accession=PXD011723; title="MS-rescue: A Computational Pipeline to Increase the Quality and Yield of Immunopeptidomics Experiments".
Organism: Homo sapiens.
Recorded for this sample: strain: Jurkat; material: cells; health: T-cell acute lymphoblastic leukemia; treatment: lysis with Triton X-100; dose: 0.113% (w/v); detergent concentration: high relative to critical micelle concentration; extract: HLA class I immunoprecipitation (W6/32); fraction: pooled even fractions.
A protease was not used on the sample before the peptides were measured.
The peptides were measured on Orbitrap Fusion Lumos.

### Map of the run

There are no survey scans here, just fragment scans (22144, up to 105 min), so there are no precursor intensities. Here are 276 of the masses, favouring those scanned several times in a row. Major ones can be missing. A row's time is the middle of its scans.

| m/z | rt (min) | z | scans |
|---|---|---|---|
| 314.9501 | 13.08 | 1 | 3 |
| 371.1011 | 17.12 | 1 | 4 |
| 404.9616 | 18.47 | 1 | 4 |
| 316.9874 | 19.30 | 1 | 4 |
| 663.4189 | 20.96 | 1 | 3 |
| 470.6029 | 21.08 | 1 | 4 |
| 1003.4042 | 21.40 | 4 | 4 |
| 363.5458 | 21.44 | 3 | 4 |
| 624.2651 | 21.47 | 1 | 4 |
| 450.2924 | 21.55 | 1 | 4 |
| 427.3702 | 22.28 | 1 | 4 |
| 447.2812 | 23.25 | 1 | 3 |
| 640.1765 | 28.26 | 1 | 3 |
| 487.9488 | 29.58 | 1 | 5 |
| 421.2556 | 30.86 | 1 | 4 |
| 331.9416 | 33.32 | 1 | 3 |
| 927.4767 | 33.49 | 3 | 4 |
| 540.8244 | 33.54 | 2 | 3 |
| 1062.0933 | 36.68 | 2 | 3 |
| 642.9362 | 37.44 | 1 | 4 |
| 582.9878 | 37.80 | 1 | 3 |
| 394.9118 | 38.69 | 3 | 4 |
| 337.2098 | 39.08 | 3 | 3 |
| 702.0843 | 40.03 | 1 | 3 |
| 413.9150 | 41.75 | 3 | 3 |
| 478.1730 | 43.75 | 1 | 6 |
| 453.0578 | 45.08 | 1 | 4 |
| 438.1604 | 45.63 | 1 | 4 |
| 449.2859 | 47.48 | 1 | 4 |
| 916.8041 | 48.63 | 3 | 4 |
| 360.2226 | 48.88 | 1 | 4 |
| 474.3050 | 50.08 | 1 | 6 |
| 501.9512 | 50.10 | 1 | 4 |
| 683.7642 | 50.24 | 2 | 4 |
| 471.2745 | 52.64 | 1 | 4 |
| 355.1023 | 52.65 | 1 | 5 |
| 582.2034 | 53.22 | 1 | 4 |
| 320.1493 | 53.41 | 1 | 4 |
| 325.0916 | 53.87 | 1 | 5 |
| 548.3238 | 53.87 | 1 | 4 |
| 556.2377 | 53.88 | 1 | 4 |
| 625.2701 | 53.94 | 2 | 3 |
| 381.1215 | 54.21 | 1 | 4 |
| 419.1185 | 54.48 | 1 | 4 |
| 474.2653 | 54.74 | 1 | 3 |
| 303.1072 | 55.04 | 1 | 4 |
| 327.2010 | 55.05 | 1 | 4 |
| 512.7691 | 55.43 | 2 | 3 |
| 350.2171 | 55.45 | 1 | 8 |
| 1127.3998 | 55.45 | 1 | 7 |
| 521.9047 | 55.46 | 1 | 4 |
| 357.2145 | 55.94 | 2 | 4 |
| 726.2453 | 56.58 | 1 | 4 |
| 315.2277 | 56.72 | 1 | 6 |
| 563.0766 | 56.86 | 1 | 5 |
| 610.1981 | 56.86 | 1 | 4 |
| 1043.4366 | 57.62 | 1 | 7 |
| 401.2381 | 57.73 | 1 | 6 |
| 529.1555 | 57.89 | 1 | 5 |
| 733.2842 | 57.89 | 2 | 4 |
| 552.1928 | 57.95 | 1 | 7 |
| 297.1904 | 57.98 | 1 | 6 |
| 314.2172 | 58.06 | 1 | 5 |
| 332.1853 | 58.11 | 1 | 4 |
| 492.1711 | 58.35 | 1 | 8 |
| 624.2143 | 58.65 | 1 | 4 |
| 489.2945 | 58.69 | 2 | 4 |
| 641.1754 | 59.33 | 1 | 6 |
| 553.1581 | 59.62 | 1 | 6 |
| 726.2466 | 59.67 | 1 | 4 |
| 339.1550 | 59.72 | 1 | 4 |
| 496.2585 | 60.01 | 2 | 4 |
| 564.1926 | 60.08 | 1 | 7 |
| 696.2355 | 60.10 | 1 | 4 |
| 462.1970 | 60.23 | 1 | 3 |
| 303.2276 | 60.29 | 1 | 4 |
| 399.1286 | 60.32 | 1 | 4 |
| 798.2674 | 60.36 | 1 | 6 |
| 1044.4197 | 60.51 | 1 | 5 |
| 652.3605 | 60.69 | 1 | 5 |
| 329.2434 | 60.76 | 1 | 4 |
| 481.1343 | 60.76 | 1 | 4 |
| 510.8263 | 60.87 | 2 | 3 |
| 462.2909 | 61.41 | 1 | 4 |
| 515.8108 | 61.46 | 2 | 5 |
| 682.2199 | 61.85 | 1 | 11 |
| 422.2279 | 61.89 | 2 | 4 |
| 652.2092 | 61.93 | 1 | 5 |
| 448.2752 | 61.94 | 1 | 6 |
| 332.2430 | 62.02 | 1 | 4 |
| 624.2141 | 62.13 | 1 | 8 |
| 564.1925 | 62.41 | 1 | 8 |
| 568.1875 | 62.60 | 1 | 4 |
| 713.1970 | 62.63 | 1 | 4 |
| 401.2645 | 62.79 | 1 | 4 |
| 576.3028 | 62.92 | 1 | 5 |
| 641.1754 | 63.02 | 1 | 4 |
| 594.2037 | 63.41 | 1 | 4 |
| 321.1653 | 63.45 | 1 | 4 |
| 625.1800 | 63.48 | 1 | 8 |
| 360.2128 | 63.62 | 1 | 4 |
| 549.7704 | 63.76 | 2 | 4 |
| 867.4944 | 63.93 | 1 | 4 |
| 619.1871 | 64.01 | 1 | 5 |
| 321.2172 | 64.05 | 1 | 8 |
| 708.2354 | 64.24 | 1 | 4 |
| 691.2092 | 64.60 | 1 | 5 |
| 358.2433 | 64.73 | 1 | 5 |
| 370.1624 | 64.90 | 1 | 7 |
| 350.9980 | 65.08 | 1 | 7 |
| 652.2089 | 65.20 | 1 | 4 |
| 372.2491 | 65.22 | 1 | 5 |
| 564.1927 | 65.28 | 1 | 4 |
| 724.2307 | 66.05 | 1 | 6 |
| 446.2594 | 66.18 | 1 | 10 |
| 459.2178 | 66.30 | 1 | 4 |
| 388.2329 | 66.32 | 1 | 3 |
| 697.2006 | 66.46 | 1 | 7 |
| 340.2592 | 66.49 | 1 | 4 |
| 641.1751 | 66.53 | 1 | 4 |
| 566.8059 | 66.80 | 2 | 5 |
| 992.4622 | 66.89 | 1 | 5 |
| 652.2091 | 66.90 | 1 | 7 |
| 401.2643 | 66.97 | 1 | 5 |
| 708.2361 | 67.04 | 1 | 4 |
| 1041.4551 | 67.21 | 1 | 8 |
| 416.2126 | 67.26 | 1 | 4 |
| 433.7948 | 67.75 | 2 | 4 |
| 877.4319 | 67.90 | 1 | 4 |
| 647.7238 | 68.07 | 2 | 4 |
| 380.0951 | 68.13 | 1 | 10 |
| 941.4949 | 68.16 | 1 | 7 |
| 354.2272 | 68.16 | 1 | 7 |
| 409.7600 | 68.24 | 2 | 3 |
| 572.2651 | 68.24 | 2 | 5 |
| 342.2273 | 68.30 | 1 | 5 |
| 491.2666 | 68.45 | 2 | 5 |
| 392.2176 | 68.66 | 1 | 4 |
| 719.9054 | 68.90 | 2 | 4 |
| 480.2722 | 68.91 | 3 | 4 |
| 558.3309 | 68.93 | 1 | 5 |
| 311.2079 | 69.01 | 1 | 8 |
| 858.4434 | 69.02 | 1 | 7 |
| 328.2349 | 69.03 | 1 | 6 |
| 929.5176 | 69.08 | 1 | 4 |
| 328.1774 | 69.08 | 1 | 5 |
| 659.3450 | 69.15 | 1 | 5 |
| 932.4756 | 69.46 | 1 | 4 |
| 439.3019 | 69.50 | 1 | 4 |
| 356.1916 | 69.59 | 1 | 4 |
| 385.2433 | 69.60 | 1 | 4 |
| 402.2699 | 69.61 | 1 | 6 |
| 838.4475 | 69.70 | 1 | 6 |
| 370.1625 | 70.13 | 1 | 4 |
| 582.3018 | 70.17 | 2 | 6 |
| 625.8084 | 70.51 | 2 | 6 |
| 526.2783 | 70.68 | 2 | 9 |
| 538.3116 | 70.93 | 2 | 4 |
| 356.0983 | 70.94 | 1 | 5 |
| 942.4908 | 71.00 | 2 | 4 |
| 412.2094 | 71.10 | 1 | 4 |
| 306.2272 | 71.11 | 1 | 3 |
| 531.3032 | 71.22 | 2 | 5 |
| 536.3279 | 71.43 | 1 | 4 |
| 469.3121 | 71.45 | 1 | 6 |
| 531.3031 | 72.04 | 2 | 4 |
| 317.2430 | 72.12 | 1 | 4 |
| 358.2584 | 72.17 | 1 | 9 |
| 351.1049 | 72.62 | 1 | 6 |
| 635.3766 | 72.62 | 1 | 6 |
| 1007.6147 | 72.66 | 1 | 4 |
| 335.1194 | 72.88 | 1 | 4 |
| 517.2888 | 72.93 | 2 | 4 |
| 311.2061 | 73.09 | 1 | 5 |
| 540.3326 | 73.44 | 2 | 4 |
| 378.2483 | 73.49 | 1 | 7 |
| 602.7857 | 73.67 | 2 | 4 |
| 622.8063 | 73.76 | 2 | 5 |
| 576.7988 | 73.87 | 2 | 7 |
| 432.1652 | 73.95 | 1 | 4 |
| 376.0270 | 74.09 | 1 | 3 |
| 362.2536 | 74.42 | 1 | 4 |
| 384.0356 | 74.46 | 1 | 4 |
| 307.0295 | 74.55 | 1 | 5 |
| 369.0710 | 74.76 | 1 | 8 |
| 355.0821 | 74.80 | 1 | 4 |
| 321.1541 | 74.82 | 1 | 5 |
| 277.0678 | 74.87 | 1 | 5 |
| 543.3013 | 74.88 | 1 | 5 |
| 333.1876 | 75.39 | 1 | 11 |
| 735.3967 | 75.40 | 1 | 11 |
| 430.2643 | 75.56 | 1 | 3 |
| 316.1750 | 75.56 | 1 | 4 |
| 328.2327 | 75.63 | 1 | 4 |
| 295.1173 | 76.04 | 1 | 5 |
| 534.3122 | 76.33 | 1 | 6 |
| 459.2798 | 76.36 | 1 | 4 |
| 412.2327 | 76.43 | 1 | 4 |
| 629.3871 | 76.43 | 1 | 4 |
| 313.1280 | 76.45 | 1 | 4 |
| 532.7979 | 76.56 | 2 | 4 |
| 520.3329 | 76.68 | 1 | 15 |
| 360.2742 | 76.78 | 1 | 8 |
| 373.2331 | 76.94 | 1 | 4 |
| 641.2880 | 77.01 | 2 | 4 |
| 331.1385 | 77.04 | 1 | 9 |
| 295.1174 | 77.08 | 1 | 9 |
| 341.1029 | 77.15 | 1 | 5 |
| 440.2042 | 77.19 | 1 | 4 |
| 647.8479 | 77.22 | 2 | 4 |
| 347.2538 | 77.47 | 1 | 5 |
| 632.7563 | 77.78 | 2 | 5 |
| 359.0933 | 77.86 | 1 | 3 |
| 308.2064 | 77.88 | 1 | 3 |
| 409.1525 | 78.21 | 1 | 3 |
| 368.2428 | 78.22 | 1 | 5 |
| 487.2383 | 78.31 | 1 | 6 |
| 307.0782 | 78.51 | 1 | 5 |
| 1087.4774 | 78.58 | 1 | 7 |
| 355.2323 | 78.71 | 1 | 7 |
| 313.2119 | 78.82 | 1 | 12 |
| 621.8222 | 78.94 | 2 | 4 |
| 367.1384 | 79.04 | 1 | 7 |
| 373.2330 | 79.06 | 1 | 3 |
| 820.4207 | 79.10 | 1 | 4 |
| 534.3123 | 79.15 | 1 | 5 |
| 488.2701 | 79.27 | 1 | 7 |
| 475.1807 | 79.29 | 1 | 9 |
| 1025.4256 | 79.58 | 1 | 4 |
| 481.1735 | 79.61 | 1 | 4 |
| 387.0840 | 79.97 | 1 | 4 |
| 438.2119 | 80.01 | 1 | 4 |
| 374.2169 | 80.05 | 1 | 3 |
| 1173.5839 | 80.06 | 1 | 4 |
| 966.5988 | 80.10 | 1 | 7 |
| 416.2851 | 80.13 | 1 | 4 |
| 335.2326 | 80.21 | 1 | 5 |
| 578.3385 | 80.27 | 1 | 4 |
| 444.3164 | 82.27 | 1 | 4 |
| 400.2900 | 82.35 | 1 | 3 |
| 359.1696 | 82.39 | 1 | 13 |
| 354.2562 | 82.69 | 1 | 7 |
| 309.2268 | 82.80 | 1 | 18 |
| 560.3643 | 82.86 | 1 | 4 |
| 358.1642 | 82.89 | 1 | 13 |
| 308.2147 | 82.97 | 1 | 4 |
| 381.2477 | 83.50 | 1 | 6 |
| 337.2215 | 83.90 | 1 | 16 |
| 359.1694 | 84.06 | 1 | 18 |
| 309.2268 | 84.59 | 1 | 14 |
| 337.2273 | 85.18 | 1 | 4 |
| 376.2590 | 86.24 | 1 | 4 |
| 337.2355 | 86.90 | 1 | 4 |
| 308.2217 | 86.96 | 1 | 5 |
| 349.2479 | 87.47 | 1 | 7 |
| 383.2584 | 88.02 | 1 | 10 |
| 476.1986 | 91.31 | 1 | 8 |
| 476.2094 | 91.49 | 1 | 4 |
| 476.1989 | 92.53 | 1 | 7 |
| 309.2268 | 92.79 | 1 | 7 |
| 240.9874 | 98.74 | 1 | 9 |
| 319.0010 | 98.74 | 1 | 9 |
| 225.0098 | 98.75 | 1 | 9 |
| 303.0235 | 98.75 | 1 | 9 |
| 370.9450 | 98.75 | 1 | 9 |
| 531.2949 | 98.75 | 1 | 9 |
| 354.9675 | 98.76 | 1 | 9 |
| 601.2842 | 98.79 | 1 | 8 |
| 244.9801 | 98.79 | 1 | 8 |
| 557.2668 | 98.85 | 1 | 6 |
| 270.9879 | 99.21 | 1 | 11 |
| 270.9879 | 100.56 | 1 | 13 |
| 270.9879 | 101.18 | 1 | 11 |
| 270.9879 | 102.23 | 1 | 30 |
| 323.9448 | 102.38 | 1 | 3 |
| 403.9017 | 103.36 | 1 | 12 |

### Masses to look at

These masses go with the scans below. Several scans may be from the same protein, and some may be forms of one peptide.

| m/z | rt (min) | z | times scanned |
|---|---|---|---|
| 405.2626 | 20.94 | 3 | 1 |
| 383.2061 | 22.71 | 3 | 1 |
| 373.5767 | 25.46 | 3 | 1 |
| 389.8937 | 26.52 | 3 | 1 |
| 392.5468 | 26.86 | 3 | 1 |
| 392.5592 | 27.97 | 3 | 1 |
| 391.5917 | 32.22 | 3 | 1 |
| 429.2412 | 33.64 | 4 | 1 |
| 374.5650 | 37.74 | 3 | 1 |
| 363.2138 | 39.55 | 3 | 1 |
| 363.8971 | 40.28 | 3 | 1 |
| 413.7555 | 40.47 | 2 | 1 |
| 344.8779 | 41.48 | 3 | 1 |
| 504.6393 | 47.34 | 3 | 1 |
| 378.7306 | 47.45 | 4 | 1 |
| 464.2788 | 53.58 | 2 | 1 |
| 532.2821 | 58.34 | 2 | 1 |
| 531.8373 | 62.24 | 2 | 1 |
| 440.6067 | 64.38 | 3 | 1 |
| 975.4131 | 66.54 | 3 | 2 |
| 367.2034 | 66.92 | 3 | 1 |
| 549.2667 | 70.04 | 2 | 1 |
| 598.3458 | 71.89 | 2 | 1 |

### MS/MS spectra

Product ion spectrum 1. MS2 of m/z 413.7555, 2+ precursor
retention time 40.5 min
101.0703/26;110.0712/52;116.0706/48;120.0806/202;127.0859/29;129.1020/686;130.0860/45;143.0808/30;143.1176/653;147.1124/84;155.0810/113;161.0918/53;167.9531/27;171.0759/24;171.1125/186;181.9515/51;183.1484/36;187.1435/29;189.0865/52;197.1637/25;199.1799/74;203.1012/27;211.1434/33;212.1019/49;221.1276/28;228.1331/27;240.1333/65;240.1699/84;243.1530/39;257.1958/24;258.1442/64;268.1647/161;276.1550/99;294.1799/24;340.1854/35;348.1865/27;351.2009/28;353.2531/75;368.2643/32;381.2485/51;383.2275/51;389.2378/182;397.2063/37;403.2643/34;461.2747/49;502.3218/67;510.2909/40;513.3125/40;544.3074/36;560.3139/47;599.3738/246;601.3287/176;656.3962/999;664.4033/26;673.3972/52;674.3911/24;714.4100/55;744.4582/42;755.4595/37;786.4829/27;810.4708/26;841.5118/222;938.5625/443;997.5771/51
Proposed peptides:
1) AVGPIIEK (very high, 99%)
Source protein: E3 ubiquitin-protein ligase UBR4 (UBR4, Q5T4S7)
Interpreted peaks:
  147.1124 y1+
  276.1550 y2+
  389.2378 y3+
  502.3218 y4+
  599.3738 y5+
  656.3962 y6+
  755.4595 y7+
  171.1125 b2+
  228.1331 b3+
  129.1020 y1-H2O+
  130.0860 y1-NH3+
  258.1442 y2-H2O+
  243.1530 y4-NH3++
  143.1176 a2+
  127.0859 GP-CO internal
  155.0810 GP internal
  183.1484 PI-CO internal
  211.1434 PI internal
  268.1647 GPI internal
  381.2485 GPII internal

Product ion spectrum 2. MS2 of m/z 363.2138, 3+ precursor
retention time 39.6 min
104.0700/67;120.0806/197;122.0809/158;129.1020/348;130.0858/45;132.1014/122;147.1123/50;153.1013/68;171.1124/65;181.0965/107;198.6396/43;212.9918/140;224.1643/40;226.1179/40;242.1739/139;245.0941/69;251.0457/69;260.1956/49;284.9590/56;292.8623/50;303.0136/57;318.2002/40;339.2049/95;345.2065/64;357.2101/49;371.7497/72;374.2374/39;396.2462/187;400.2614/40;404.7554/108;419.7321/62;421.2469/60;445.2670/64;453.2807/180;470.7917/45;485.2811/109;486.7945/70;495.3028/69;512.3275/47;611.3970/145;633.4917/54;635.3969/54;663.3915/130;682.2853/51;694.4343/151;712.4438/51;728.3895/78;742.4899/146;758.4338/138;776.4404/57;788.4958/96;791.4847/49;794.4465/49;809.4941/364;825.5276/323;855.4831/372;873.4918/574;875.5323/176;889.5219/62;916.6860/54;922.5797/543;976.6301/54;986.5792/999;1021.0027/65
Proposed peptides:
1) TPM[+15.9949]VRINKI (very high, 99%)
Source protein: Cystathionine beta-synthase (CBS, P35520)
Interpreted peaks:
  132.1014 y1+
  260.1956 y2+
  374.2374 y3+
  742.4899 y6+
  371.7497 y6++
  889.5219 y7+
  445.2670 y7++
  986.5792 y8+
  825.5276 y7-CH4SO+
  922.5797 y8-CH4SO+
  485.2811 y8-NH3++
  181.0965 b2-H2O+
  171.1124 a2+
  357.2101 precursor-H2O+++
  512.3275 RINK internal

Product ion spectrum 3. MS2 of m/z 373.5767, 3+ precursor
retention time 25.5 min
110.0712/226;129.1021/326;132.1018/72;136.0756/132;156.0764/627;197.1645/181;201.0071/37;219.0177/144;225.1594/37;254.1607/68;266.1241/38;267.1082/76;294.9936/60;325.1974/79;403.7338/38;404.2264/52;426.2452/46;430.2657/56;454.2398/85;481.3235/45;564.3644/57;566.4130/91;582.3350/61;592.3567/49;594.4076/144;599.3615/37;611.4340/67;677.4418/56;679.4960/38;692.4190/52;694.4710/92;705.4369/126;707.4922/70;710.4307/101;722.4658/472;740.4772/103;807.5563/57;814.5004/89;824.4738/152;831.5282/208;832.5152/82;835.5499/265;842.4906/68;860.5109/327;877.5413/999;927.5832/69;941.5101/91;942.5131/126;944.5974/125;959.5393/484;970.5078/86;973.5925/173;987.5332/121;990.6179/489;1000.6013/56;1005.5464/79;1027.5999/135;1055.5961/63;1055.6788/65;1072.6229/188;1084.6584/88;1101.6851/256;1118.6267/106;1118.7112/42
Proposed peptides:
1) KLPRKVLQH (high, 90%)
Source protein: Sperm acrosome-associated protein 9 (SPACA9, Q96E40)
Interpreted peaks:
  156.0764 y1+
  877.5413 y7+
  990.6179 y8+
  266.1241 y2-H2O+
  267.1082 y2-NH3+
  860.5109 y7-NH3+
  973.5925 y8-NH3+
  225.1594 b2-NH3+
  1118.7112 precursor+
  481.3235 PRKV internal
  594.4076 PRKVL internal
  722.4658 PRKVLQ internal
  110.0712 immonium H

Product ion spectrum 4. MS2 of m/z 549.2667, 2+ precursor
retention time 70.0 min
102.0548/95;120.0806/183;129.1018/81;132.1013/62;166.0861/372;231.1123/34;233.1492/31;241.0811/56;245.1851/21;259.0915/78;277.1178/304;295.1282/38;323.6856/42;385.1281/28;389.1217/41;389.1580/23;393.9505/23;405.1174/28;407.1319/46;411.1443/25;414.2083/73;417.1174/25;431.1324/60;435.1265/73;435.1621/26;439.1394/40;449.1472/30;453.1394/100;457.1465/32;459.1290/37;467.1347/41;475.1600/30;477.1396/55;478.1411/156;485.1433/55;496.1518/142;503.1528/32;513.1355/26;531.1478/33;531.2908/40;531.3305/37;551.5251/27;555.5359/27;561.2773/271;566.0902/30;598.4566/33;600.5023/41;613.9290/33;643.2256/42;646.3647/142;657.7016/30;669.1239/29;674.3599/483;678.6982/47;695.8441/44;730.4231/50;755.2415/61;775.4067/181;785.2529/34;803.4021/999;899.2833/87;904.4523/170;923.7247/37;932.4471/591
Proposed peptides: not identified

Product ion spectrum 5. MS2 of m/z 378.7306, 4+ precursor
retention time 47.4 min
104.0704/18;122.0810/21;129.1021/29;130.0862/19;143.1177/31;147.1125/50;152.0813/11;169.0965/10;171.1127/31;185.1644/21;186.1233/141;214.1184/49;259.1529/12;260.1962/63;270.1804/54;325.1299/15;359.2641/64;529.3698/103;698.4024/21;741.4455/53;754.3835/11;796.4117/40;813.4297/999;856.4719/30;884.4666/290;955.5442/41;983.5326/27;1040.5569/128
Proposed peptides:
1) RVRNATDAVGIVLK (very high, 99%)
Source protein: Small ribosomal subunit protein mS29 (DAP3, P51398)
Interpreted peaks:
  147.1125 y1+
  260.1962 y2+
  359.2641 y3+
  529.3698 y5+
  698.4024 b6+
  813.4297 b7+
  884.4666 b8+
  983.5326 b9+
  1040.5569 b10+
  129.1021 y1-H2O+
  130.0862 y1-NH3+
  856.4719 a8+
  955.5442 a9+
  143.1177 AV-CO internal
  171.1127 AV internal
  270.1804 VGI internal

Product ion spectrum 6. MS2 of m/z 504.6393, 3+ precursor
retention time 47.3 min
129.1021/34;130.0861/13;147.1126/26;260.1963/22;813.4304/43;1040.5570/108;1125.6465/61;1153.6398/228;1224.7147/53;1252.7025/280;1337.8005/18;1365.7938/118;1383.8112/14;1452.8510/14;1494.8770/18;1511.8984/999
The same neutral mass as scan 5, in a different charge state and at about the same time. The peaks in common include that scan's b7+, b10+, y1+ and y2+.
Proposed peptides:
1) RVRNATDAVGIVLK (high, 90%)
Source protein: Small ribosomal subunit protein mS29 (DAP3, P51398)
Interpreted peaks:
  147.1126 y1+
  260.1963 y2+
  813.4304 b7+
  1040.5570 b10+
  1153.6398 b11+
  1252.7025 b12+
  1365.7938 b13+
  129.1021 y1-H2O+
  130.0861 y1-NH3+
  1125.6465 a11+
  1224.7147 a12+
  1337.8005 a13+
  1511.8984 precursor+

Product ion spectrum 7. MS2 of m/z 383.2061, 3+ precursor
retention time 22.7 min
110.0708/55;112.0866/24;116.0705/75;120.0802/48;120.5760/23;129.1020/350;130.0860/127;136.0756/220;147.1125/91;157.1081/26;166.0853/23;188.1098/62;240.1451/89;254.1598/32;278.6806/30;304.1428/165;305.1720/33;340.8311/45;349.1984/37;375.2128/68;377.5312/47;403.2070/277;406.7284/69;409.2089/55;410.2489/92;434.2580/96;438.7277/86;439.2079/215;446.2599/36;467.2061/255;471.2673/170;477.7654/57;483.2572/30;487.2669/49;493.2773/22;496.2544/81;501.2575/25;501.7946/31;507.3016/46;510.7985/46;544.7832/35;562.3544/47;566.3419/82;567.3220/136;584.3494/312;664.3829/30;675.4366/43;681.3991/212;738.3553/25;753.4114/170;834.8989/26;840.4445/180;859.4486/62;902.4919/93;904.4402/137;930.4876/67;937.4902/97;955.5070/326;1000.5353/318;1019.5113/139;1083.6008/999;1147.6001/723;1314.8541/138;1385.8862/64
Proposed peptides:
1) RM[+15.9949]YPPRSPK (very high, 99%)
Source protein: Ataxin-2-like protein (ATXN2L, Q8WWM7)
Interpreted peaks:
  147.1125 y1+
  584.3494 y5+
  681.3991 y6+
  496.2544 y8++
  304.1428 b2+
  467.2061 b3+
  409.2089 b6++
  904.4402 b7+
  129.1020 y1-H2O+
  130.0860 y1-NH3+
  566.3419 y5-H2O+
  567.3220 y5-NH3+
  240.1451 b2-CH4SO+
  403.2070 b3-CH4SO+
  753.4114 b6-CH4SO+
  840.4445 b7-CH4SO+
  439.2079 a3+
  377.5312 precursor-NH3+++
  1147.6001 precursor+
  112.0866 immonium R-NH3
  136.0756 immonium Y

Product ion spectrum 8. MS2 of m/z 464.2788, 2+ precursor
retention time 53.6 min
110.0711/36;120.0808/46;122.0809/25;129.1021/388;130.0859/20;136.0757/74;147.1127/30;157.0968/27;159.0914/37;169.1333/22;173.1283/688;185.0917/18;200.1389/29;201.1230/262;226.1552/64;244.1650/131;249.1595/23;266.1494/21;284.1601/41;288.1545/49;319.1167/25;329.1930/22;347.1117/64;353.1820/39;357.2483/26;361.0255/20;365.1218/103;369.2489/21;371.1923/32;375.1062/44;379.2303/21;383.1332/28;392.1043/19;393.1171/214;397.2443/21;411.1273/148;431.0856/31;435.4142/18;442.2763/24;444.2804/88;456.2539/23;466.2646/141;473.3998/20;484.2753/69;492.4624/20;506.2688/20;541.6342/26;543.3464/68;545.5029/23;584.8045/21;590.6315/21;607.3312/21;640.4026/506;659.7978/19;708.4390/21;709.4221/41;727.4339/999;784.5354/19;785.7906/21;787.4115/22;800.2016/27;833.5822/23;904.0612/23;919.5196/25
Proposed peptides:
1) SISPVSLPK (very high, 99%)
Source protein: Rho GTPase-activating protein SYDE2 (SYDE2, Q5VT97)
Interpreted peaks:
  147.1127 y1+
  244.1650 y2+
  357.2483 y3+
  444.2804 y4+
  543.3464 y5+
  640.4026 y6+
  727.4339 y7+
  201.1230 b2+
  288.1545 b3+
  484.2753 b5+
  129.1021 y1-H2O+
  130.0859 y1-NH3+
  226.1552 y2-H2O+
  709.4221 y7-H2O+
  466.2646 b5-H2O+
  173.1283 a2+
  157.0968 SP-CO internal
  185.0917 SP internal
  266.1494 SPV-H2O internal
  284.1601 SPV internal
  371.1923 SPVS internal
  397.2443 ISPV internal

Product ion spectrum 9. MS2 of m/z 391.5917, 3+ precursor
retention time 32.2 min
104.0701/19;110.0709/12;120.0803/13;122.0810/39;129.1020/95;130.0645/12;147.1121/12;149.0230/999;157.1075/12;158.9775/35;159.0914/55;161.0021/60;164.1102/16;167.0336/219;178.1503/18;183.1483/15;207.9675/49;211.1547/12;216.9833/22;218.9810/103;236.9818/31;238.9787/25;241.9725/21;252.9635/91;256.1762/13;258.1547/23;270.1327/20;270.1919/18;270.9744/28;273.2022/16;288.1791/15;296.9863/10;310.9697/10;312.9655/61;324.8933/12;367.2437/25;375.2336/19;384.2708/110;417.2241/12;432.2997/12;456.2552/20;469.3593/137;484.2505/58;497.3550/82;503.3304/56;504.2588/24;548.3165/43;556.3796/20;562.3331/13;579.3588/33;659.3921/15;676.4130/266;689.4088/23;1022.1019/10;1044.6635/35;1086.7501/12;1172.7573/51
Proposed peptides:
1) RVKIPLRYK (very high, 99%)
Source protein: Adenosine receptor A1 (ADORA1, P30542)
Interpreted peaks:
  147.1121 y1+
  579.3588 y4+
  676.4130 y5+
  256.1762 b2+
  384.2708 b3+
  497.3550 b4+
  432.2997 b7++
  129.1020 y1-H2O+
  562.3331 y4-NH3+
  659.3921 y5-NH3+
  120.0803 b2-NH3++
  367.2437 b3-NH3+
  469.3593 a4+
  1172.7573 precursor+

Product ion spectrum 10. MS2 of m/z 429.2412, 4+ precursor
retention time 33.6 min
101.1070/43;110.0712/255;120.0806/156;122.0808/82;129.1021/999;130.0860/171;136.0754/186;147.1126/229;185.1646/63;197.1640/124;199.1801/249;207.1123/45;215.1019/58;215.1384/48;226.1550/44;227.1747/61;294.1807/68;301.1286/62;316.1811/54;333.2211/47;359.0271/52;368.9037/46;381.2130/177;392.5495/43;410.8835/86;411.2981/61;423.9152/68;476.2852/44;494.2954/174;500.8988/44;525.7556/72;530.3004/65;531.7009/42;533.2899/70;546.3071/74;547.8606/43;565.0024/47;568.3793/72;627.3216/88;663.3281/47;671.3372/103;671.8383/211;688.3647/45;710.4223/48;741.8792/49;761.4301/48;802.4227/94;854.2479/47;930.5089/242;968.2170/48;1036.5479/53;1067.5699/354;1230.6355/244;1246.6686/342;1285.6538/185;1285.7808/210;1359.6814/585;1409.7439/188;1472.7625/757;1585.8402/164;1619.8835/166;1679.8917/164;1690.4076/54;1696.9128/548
Proposed peptides:
1) KLIEYHKNGHLSFK (very high, 99%)
Source protein: Glucosamine-6-phosphate deaminase 2 (GNPDA2, Q8TDQ7)
Interpreted peaks:
  147.1126 y1+
  294.1807 y2+
  381.2130 y3+
  494.2954 y4+
  316.1811 y5++
  802.4227 y7+
  930.5089 y8+
  1067.5699 y9+
  1230.6355 y10+
  410.8835 y10+++
  1359.6814 y11+
  1472.7625 y12+
  1585.8402 y13+
  129.1021 y1-H2O+
  130.0860 y1-NH3+
  476.2852 y4-H2O+
  671.3372 y11-H2O++
  533.2899 b9-H2O++
  101.1070 a1+
  199.1801 LI-CO internal
  227.1747 LI internal
  301.1286 YH internal
  110.0712 immonium H
  120.0806 immonium F
  136.0754 immonium Y

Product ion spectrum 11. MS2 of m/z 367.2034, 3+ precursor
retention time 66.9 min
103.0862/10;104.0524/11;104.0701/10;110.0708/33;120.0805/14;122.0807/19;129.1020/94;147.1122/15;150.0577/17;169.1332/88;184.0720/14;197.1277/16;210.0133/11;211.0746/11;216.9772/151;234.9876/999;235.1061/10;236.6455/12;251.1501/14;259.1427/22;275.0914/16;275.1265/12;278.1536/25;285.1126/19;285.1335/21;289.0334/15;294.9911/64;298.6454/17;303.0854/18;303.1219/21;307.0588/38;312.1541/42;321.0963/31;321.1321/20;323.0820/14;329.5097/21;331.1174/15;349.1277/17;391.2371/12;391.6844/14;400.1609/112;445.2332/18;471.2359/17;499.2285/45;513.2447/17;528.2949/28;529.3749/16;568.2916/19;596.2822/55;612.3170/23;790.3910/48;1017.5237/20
Proposed peptides:
1) LPVDFHIKM (high, 90%)
Source protein: Lethal(3)malignant brain tumor-like protein 2 (L3MBTL2, Q969R5)
Interpreted peaks:
  150.0577 y1+
  278.1536 y2+
  391.2371 y3+
  528.2949 y4+
  790.3910 y6+
  445.2332 y7++
  329.5097 y8+++
  104.0524 immonium M
  110.0708 immonium H
  120.0805 immonium F

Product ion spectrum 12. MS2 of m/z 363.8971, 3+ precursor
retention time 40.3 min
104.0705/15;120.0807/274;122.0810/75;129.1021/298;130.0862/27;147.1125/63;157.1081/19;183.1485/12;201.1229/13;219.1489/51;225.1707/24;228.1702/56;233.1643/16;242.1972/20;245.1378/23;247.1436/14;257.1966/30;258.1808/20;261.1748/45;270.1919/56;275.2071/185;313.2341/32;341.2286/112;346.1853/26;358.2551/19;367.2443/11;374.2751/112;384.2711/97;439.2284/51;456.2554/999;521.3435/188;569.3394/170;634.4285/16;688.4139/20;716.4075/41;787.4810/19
Proposed peptides:
1) RIADIFVKK (very high, 99%)
Source protein: FYVE, RhoGEF and PH domain-containing protein 6 (FGD6, Q6ZV73)
Interpreted peaks:
  147.1125 y1+
  275.2071 y2+
  374.2751 y3+
  521.3435 y4+
  261.1748 y4++
  634.4285 y5+
  270.1919 b2+
  341.2286 b3+
  456.2554 b4+
  569.3394 b5+
  716.4075 b6+
  129.1021 y1-H2O+
  130.0862 y1-NH3+
  257.1966 y2-H2O+
  258.1808 y2-NH3+
  439.2284 b4-NH3+
  242.1972 a2+
  313.2341 a3+
  688.4139 a6+
  219.1489 FV-CO internal
  228.1702 VK internal
  247.1436 FV internal
  120.0807 immonium F

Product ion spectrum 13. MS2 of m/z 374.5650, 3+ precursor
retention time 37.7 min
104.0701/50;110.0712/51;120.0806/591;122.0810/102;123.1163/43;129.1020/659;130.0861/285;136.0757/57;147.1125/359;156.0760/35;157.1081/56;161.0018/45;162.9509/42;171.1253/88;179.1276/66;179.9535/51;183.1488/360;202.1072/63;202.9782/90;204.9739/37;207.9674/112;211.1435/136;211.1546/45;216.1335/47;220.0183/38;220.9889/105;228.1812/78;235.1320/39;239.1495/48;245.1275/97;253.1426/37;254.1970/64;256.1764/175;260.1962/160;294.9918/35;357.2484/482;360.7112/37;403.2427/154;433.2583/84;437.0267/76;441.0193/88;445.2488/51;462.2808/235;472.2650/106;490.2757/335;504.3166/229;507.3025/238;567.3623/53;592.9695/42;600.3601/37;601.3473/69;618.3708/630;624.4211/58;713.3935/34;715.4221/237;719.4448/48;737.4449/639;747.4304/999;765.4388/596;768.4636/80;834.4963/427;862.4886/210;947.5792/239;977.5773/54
Proposed peptides:
1) RVFSKFPIK (very high, 99%)
Source protein: Receptor-type tyrosine-protein phosphatase C (PTPRC, P08575)
Interpreted peaks:
  147.1125 y1+
  260.1962 y2+
  357.2484 y3+
  179.1276 y3++
  504.3166 y4+
  719.4448 y6+
  256.1764 b2+
  403.2427 b3+
  490.2757 b4+
  618.3708 b5+
  765.4388 b6+
  862.4886 b7+
  129.1020 y1-H2O+
  130.0861 y1-NH3+
  239.1495 b2-NH3+
  120.0806 b2-NH3++
  472.2650 b4-H2O+
  600.3601 b5-H2O+
  601.3473 b5-NH3+
  747.4304 b6-H2O+
  228.1812 a2+
  462.2808 a4+
  737.4449 a6+
  834.4963 a7+
  183.1488 PI-CO internal
  211.1435 PI internal
  216.1335 SK internal
  245.1275 FP internal

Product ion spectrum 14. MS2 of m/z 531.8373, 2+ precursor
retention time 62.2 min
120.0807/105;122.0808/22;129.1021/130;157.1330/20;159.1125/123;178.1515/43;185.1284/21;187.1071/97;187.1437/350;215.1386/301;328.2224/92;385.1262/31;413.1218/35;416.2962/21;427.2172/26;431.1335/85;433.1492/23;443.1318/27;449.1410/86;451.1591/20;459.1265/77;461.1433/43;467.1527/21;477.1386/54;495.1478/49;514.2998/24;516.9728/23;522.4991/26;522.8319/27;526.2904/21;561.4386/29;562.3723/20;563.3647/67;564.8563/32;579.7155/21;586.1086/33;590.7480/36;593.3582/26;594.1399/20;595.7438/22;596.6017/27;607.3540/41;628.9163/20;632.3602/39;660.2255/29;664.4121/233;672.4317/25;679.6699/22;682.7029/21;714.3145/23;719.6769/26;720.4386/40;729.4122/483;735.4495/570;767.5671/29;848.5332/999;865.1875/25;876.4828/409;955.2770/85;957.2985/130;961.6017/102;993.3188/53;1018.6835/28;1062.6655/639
Proposed peptides:
1) TLIAVRPPVP (very high, 98%)
Source protein: Metastasis-associated protein MTA2 (MTA2, O94776)
Interpreted peaks:
  664.4121 y6+
  735.4495 y7+
  215.1386 b2+
  328.2224 b3+
  848.5332 b8+
  187.1437 a2+
  522.8319 precursor-H2O++
  1062.6655 precursor+
  157.1330 IA-CO internal
  185.1284 IA internal

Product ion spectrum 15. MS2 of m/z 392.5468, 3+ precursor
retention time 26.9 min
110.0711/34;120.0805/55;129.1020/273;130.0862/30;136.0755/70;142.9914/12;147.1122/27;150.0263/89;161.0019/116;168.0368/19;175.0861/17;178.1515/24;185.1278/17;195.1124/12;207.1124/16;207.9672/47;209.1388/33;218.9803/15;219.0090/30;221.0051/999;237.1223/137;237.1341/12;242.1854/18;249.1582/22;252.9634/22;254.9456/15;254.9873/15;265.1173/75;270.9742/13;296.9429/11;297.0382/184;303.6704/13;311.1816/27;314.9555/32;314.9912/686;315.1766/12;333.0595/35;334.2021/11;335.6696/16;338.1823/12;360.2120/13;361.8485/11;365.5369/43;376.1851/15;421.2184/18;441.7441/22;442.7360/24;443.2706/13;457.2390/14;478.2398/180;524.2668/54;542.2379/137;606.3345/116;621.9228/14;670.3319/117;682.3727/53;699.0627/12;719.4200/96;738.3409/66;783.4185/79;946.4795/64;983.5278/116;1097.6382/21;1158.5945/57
Proposed peptides:
1) KTYLKGM[+15.9949]RY (high, 90%)
Source protein: S-adenosyl-L-methionine-dependent tRNA 4-demethylwyosine synthase TYW1 (TYW1, Q9NV66)
Interpreted peaks:
  338.1823 y2+
  542.2379 y4+
  670.3319 y5+
  335.6696 y5++
  783.4185 y6+
  946.4795 y7+
  524.2668 y8++
  421.2184 y3-CH4SO+
  478.2398 y4-CH4SO+
  606.3345 y5-CH4SO+
  303.6704 y5-CH4SO++
  719.4200 y6-CH4SO+
  983.5278 y8-CH4SO+
  376.1851 b3-NH3+
  136.0755 immonium Y

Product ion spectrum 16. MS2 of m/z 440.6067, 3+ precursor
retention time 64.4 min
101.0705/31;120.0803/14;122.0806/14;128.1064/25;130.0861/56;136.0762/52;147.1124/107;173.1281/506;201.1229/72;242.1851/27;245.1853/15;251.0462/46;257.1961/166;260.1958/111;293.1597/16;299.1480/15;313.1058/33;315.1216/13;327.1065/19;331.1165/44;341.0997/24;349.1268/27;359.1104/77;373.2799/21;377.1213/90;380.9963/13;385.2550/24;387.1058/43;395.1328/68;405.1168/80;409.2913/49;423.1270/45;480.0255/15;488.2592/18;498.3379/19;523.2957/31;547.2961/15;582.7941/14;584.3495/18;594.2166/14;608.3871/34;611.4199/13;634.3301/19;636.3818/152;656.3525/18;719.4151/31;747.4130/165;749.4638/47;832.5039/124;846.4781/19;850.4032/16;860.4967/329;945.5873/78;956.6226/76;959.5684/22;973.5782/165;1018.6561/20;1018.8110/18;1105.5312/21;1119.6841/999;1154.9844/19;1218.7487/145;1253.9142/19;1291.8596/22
Proposed peptides:
1) TVYNRLSLLLK (very high, 99%)
Source protein: Autophagy-related protein 13 (ATG13, O75143)
Interpreted peaks:
  147.1124 y1+
  260.1958 y2+
  373.2799 y3+
  956.6226 y8+
  1119.6841 y9+
  1218.7487 y10+
  201.1229 b2+
  634.3301 b5+
  747.4130 b6+
  130.0861 y1-NH3+
  242.1851 y2-H2O+
  173.1281 a2+
  719.4151 a6+
  547.2961 YNRL internal
  136.0762 immonium Y

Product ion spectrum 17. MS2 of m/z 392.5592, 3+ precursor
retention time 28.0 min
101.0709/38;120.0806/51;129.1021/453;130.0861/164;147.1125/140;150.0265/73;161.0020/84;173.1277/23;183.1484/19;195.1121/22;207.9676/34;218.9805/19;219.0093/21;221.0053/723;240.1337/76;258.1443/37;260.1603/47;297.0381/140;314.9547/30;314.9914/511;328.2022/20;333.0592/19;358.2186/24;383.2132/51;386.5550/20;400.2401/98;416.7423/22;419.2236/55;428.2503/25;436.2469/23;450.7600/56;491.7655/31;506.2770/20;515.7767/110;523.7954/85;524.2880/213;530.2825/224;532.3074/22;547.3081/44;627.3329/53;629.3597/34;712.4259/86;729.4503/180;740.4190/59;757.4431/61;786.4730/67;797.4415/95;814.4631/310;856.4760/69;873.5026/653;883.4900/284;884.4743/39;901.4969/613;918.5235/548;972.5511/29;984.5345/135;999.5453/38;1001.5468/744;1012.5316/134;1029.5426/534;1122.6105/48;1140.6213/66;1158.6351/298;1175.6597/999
Proposed peptides:
1) RSRFPIGSQK (very high, 99%)
Source protein: Protein moonraker (KIAA0753, Q2KHM9)
Interpreted peaks:
  147.1125 y1+
  419.2236 y4+
  532.3074 y5+
  629.3597 y6+
  400.2401 b3+
  547.3081 b4+
  757.4431 b6+
  814.4631 b7+
  901.4969 b8+
  129.1021 y1-H2O+
  130.0861 y1-NH3+
  258.1443 y2-NH3+
  1001.5468 y9-H2O+
  383.2132 b3-NH3+
  530.2825 b4-NH3+
  627.3329 b5-NH3+
  740.4190 b6-NH3+
  797.4415 b7-NH3+
  883.4900 b8-H2O+
  884.4743 b8-NH3+
  1012.5316 b9-NH3+
  506.2770 b9-H2O++
  729.4503 a6+
  786.4730 a7+
  873.5026 a8+
  386.5550 precursor-H2O+++
  1175.6597 precursor+
  101.0709 immonium Q
  120.0806 immonium F

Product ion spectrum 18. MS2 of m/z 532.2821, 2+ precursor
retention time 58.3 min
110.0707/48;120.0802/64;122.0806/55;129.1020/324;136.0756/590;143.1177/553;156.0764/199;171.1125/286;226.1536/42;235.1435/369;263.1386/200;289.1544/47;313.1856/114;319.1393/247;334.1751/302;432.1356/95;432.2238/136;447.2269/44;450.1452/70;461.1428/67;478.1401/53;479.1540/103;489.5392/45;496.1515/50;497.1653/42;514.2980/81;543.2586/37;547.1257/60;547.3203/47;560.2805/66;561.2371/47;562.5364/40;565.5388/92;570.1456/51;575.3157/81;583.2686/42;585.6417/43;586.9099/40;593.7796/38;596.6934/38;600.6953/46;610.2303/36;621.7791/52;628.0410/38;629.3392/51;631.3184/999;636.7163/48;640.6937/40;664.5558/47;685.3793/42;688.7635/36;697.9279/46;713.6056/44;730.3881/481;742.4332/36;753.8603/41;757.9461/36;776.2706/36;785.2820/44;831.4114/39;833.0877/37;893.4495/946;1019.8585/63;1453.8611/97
Proposed peptides:
1) AVYVAQLYH (very high, 99%)
Source protein: Kinetochore protein Spc24 (SPC24, Q8NBT2)
Interpreted peaks:
  156.0764 y1+
  319.1393 y2+
  432.2238 y3+
  560.2805 y4+
  631.3184 y5+
  730.3881 y6+
  893.4495 y7+
  447.2269 y7++
  171.1125 b2+
  334.1751 b3+
  543.2586 y4-NH3+
  143.1177 a2+
  235.1435 VY-CO internal
  263.1386 VY internal
  313.1856 AQL internal
  110.0707 immonium H
  136.0756 immonium Y

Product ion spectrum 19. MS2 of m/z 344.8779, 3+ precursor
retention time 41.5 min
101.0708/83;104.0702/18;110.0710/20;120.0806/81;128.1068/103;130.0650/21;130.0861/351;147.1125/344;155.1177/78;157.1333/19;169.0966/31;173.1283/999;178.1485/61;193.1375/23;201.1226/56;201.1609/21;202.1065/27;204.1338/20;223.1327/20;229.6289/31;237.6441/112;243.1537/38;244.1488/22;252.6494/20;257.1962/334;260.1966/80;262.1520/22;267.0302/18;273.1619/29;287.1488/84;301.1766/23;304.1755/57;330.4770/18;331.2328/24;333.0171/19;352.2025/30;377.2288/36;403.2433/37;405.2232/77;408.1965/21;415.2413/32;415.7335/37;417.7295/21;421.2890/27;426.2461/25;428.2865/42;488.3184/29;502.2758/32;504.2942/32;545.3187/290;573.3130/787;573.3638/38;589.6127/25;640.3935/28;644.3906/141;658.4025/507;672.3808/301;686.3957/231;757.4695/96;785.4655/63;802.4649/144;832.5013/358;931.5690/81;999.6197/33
Proposed peptides:
1) TVFRTPAIK (very high, 99%)
Source protein: Transcriptional activator Myb (MYB, P10242)
Interpreted peaks:
  147.1125 y1+
  260.1966 y2+
  331.2328 y3+
  428.2865 y4+
  832.5013 y7+
  931.5690 y8+
  201.1226 b2+
  504.2942 b4+
  252.6494 b4++
  130.0861 y1-NH3+
  173.1283 a2+
  403.2433 VFR internal
  405.2232 FRT internal
  426.2461 RTPA internal
  502.2758 FRTP internal
  120.0806 immonium F

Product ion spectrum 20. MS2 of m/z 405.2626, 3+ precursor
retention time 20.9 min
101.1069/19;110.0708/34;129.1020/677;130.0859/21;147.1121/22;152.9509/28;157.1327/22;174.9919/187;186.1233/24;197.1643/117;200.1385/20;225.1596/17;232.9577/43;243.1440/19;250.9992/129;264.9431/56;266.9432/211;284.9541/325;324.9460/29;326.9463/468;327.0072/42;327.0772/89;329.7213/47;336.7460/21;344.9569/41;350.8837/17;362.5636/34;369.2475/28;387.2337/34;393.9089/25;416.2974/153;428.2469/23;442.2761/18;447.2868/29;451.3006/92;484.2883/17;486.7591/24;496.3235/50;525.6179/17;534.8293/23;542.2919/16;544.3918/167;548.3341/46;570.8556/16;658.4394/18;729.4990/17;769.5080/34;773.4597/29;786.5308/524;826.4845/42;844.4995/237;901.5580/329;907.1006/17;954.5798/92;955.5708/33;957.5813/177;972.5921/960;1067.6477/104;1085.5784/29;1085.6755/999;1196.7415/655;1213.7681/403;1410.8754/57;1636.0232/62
Proposed peptides:
1) KIADGGKKLRK (very high, 99%)
Source protein: Rho GTPase-activating protein 15 (ARHGAP15, Q53QZ3)
Interpreted peaks:
  147.1121 y1+
  416.2974 y3+
  544.3918 y4+
  336.7460 y5++
  729.4990 y6+
  786.5308 y7+
  901.5580 y8+
  972.5921 y9+
  1085.6755 y10+
  362.5636 y10+++
  428.2469 b4+
  542.2919 b6+
  129.1020 y1-H2O+
  130.0859 y1-NH3+
  200.1385 y3-NH3++
  769.5080 y7-NH3+
  442.2761 y8-H2O++
  954.5798 y9-H2O+
  955.5708 y9-NH3+
  534.8293 y10-NH3++
  225.1596 b2-NH3+
  447.2868 b9-H2O++
  101.1069 a1+
  1213.7681 precursor+
  186.1233 GK internal
  243.1440 GGK internal

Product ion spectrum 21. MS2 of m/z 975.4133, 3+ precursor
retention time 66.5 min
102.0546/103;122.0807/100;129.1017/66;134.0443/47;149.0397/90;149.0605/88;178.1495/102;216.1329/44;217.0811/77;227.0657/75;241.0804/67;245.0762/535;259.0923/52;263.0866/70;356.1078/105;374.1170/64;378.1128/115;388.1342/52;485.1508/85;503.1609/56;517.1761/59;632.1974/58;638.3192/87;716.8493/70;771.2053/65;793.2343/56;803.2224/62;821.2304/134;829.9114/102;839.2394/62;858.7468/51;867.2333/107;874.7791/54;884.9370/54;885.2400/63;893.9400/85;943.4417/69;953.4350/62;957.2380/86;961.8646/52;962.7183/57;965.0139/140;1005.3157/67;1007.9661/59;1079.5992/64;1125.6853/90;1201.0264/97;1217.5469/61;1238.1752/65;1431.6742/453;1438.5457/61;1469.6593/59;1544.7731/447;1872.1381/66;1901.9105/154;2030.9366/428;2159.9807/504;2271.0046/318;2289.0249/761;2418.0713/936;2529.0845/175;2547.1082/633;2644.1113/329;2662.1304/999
Proposed peptides:
1) SKESYELRYFQINQDEEEEEDED (very high, 99%)
Source protein: Large ribosomal subunit protein eL22 (RPL22, P35268)
Interpreted peaks:
  134.0443 y1+
  263.0866 y2+
  378.1128 y3+
  216.1329 b2+
  1431.6742 b11+
  1544.7731 b12+
  829.9114 b13++
  893.9400 b14++
  1901.9105 b15+
  2030.9366 b16+
  2159.9807 b17+
  2289.0249 b18+
  2418.0713 b19+
  2547.1082 b20+
  2662.1304 b21+
  245.0762 y2-H2O+
  1005.3157 y8-H2O+
  884.9370 b14-H2O++
  2271.0046 b18-H2O+
  1201.0264 b19-NH3++
  2529.0845 b20-H2O+
  2644.1113 b21-H2O+
  217.0811 ES internal
  241.0804 EE-H2O internal
  259.0923 EE internal
  356.1078 DEE-H2O internal
  374.1170 DEE internal
  388.1342 EEE internal
  503.1609 DEEE internal
  517.1761 EEEE internal
  102.0546 immonium E

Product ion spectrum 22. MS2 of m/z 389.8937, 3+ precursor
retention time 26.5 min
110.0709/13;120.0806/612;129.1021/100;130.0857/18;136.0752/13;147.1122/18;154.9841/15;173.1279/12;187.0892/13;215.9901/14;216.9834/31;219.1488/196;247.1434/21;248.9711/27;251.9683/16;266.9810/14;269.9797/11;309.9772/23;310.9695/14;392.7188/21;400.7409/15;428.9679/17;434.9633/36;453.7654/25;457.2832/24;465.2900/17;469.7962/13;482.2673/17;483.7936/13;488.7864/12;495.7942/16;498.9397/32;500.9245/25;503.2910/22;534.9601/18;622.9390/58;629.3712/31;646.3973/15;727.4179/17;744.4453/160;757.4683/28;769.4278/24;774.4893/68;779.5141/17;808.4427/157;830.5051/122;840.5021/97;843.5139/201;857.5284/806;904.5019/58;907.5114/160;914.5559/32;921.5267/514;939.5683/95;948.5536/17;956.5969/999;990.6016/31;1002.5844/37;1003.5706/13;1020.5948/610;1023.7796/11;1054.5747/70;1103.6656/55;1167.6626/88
Proposed peptides:
1) FVM[+15.9949]KTRRTL (high, 95%)
Source protein: Guanine nucleotide-binding protein subunit beta-5 (GNB5, O14775)
Interpreted peaks:
  646.3973 y5+
  774.4893 y6+
  921.5267 y7+
  1020.5948 y8+
  247.1434 b2+
  629.3712 y5-NH3+
  757.4683 y6-NH3+
  857.5284 y7-CH4SO+
  904.5019 y7-NH3+
  956.5969 y8-CH4SO+
  1002.5844 y8-H2O+
  1003.5706 y8-NH3+
  219.1488 a2+
  1167.6626 precursor+
  120.0806 immonium F

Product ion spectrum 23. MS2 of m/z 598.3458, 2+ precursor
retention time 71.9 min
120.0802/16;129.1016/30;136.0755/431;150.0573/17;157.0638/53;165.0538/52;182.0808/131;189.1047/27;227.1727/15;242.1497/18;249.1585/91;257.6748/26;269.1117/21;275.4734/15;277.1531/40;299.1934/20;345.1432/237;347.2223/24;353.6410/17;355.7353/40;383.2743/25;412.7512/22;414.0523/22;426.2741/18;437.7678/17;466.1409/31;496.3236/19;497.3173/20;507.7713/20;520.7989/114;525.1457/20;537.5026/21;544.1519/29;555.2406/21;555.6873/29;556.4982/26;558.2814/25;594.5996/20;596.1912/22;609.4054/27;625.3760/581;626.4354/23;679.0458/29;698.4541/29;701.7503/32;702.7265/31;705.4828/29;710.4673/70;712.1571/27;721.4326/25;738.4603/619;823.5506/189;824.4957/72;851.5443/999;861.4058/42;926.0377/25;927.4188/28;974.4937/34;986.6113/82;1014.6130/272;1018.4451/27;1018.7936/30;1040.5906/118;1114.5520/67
Proposed peptides:
1) RILNQILYY (high, 95%)
Source protein: FYVE, RhoGEF and PH domain-containing protein 6 (FGD6, Q6ZV73)
Interpreted peaks:
  182.0808 y1+
  345.1432 y2+
  383.2743 b3+
  497.3173 b4+
  625.3760 b5+
  738.4603 b6+
  851.5443 b7+
  426.2741 b7++
  1014.6130 b8+
  721.4326 b6-NH3+
  710.4673 a6+
  823.5506 a7+
  986.6113 a8+
  227.1727 IL internal
  242.1497 QI internal
  249.1585 LY-CO internal
  277.1531 LY internal
  136.0755 immonium Y

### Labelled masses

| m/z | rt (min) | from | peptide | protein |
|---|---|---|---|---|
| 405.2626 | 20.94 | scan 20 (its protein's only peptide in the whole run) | KIADGGKKLRK | ARHGAP15 (rests on one peptide) |
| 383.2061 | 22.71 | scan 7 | RM[+15.9949]YPPRSPK | ATXN2L |
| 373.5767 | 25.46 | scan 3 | KLPRKVLQH | SPACA9 |
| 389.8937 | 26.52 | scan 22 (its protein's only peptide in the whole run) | FVM[+15.9949]KTRRTL | GNB5 (rests on one peptide) |
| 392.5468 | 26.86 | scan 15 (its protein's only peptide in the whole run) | KTYLKGM[+15.9949]RY | TYW1 (rests on one peptide) |
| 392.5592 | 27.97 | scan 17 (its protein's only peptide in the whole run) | RSRFPIGSQK | KIAA0753 (rests on one peptide) |
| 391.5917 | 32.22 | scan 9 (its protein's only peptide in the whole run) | RVKIPLRYK | ADORA1 (rests on one peptide) |
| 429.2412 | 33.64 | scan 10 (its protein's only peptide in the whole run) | KLIEYHKNGHLSFK | GNPDA2 (rests on one peptide) |
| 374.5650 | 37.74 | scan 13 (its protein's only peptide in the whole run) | RVFSKFPIK | PTPRC (rests on one peptide) |
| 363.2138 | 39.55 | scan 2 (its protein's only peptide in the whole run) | TPM[+15.9949]VRINKI | CBS (rests on one peptide) |
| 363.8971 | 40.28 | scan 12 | RIADIFVKK | FGD6 |
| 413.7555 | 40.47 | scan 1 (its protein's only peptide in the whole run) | AVGPIIEK | UBR4 (rests on one peptide) |
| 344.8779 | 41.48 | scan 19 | TVFRTPAIK | MYB |
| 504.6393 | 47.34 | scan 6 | RVRNATDAVGIVLK | DAP3 |
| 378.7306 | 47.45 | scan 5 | RVRNATDAVGIVLK | DAP3 |
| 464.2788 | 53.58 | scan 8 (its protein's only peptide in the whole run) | SISPVSLPK | SYDE2 (rests on one peptide) |
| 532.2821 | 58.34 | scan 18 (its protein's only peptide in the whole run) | AVYVAQLYH | SPC24 (rests on one peptide) |
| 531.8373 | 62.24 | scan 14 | TLIAVRPPVP | MTA2 |
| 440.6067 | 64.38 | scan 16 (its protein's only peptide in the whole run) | TVYNRLSLLLK | ATG13 (rests on one peptide) |
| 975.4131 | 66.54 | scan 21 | SKESYELRYFQINQDEEEEEDED | RPL22 |
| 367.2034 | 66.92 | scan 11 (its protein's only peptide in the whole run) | LPVDFHIKM | L3MBTL2 (rests on one peptide) |
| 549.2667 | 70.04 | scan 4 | unassigned | - |
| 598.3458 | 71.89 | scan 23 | RILNQILYY | FGD6 |

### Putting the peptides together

- Scans 12 and 23: 2 peptides of FYVE, RhoGEF and PH domain-containing protein 6 (FGD6, Q6ZV73). These scans cover residues 916-924 and 951-959 of its 1430 residues.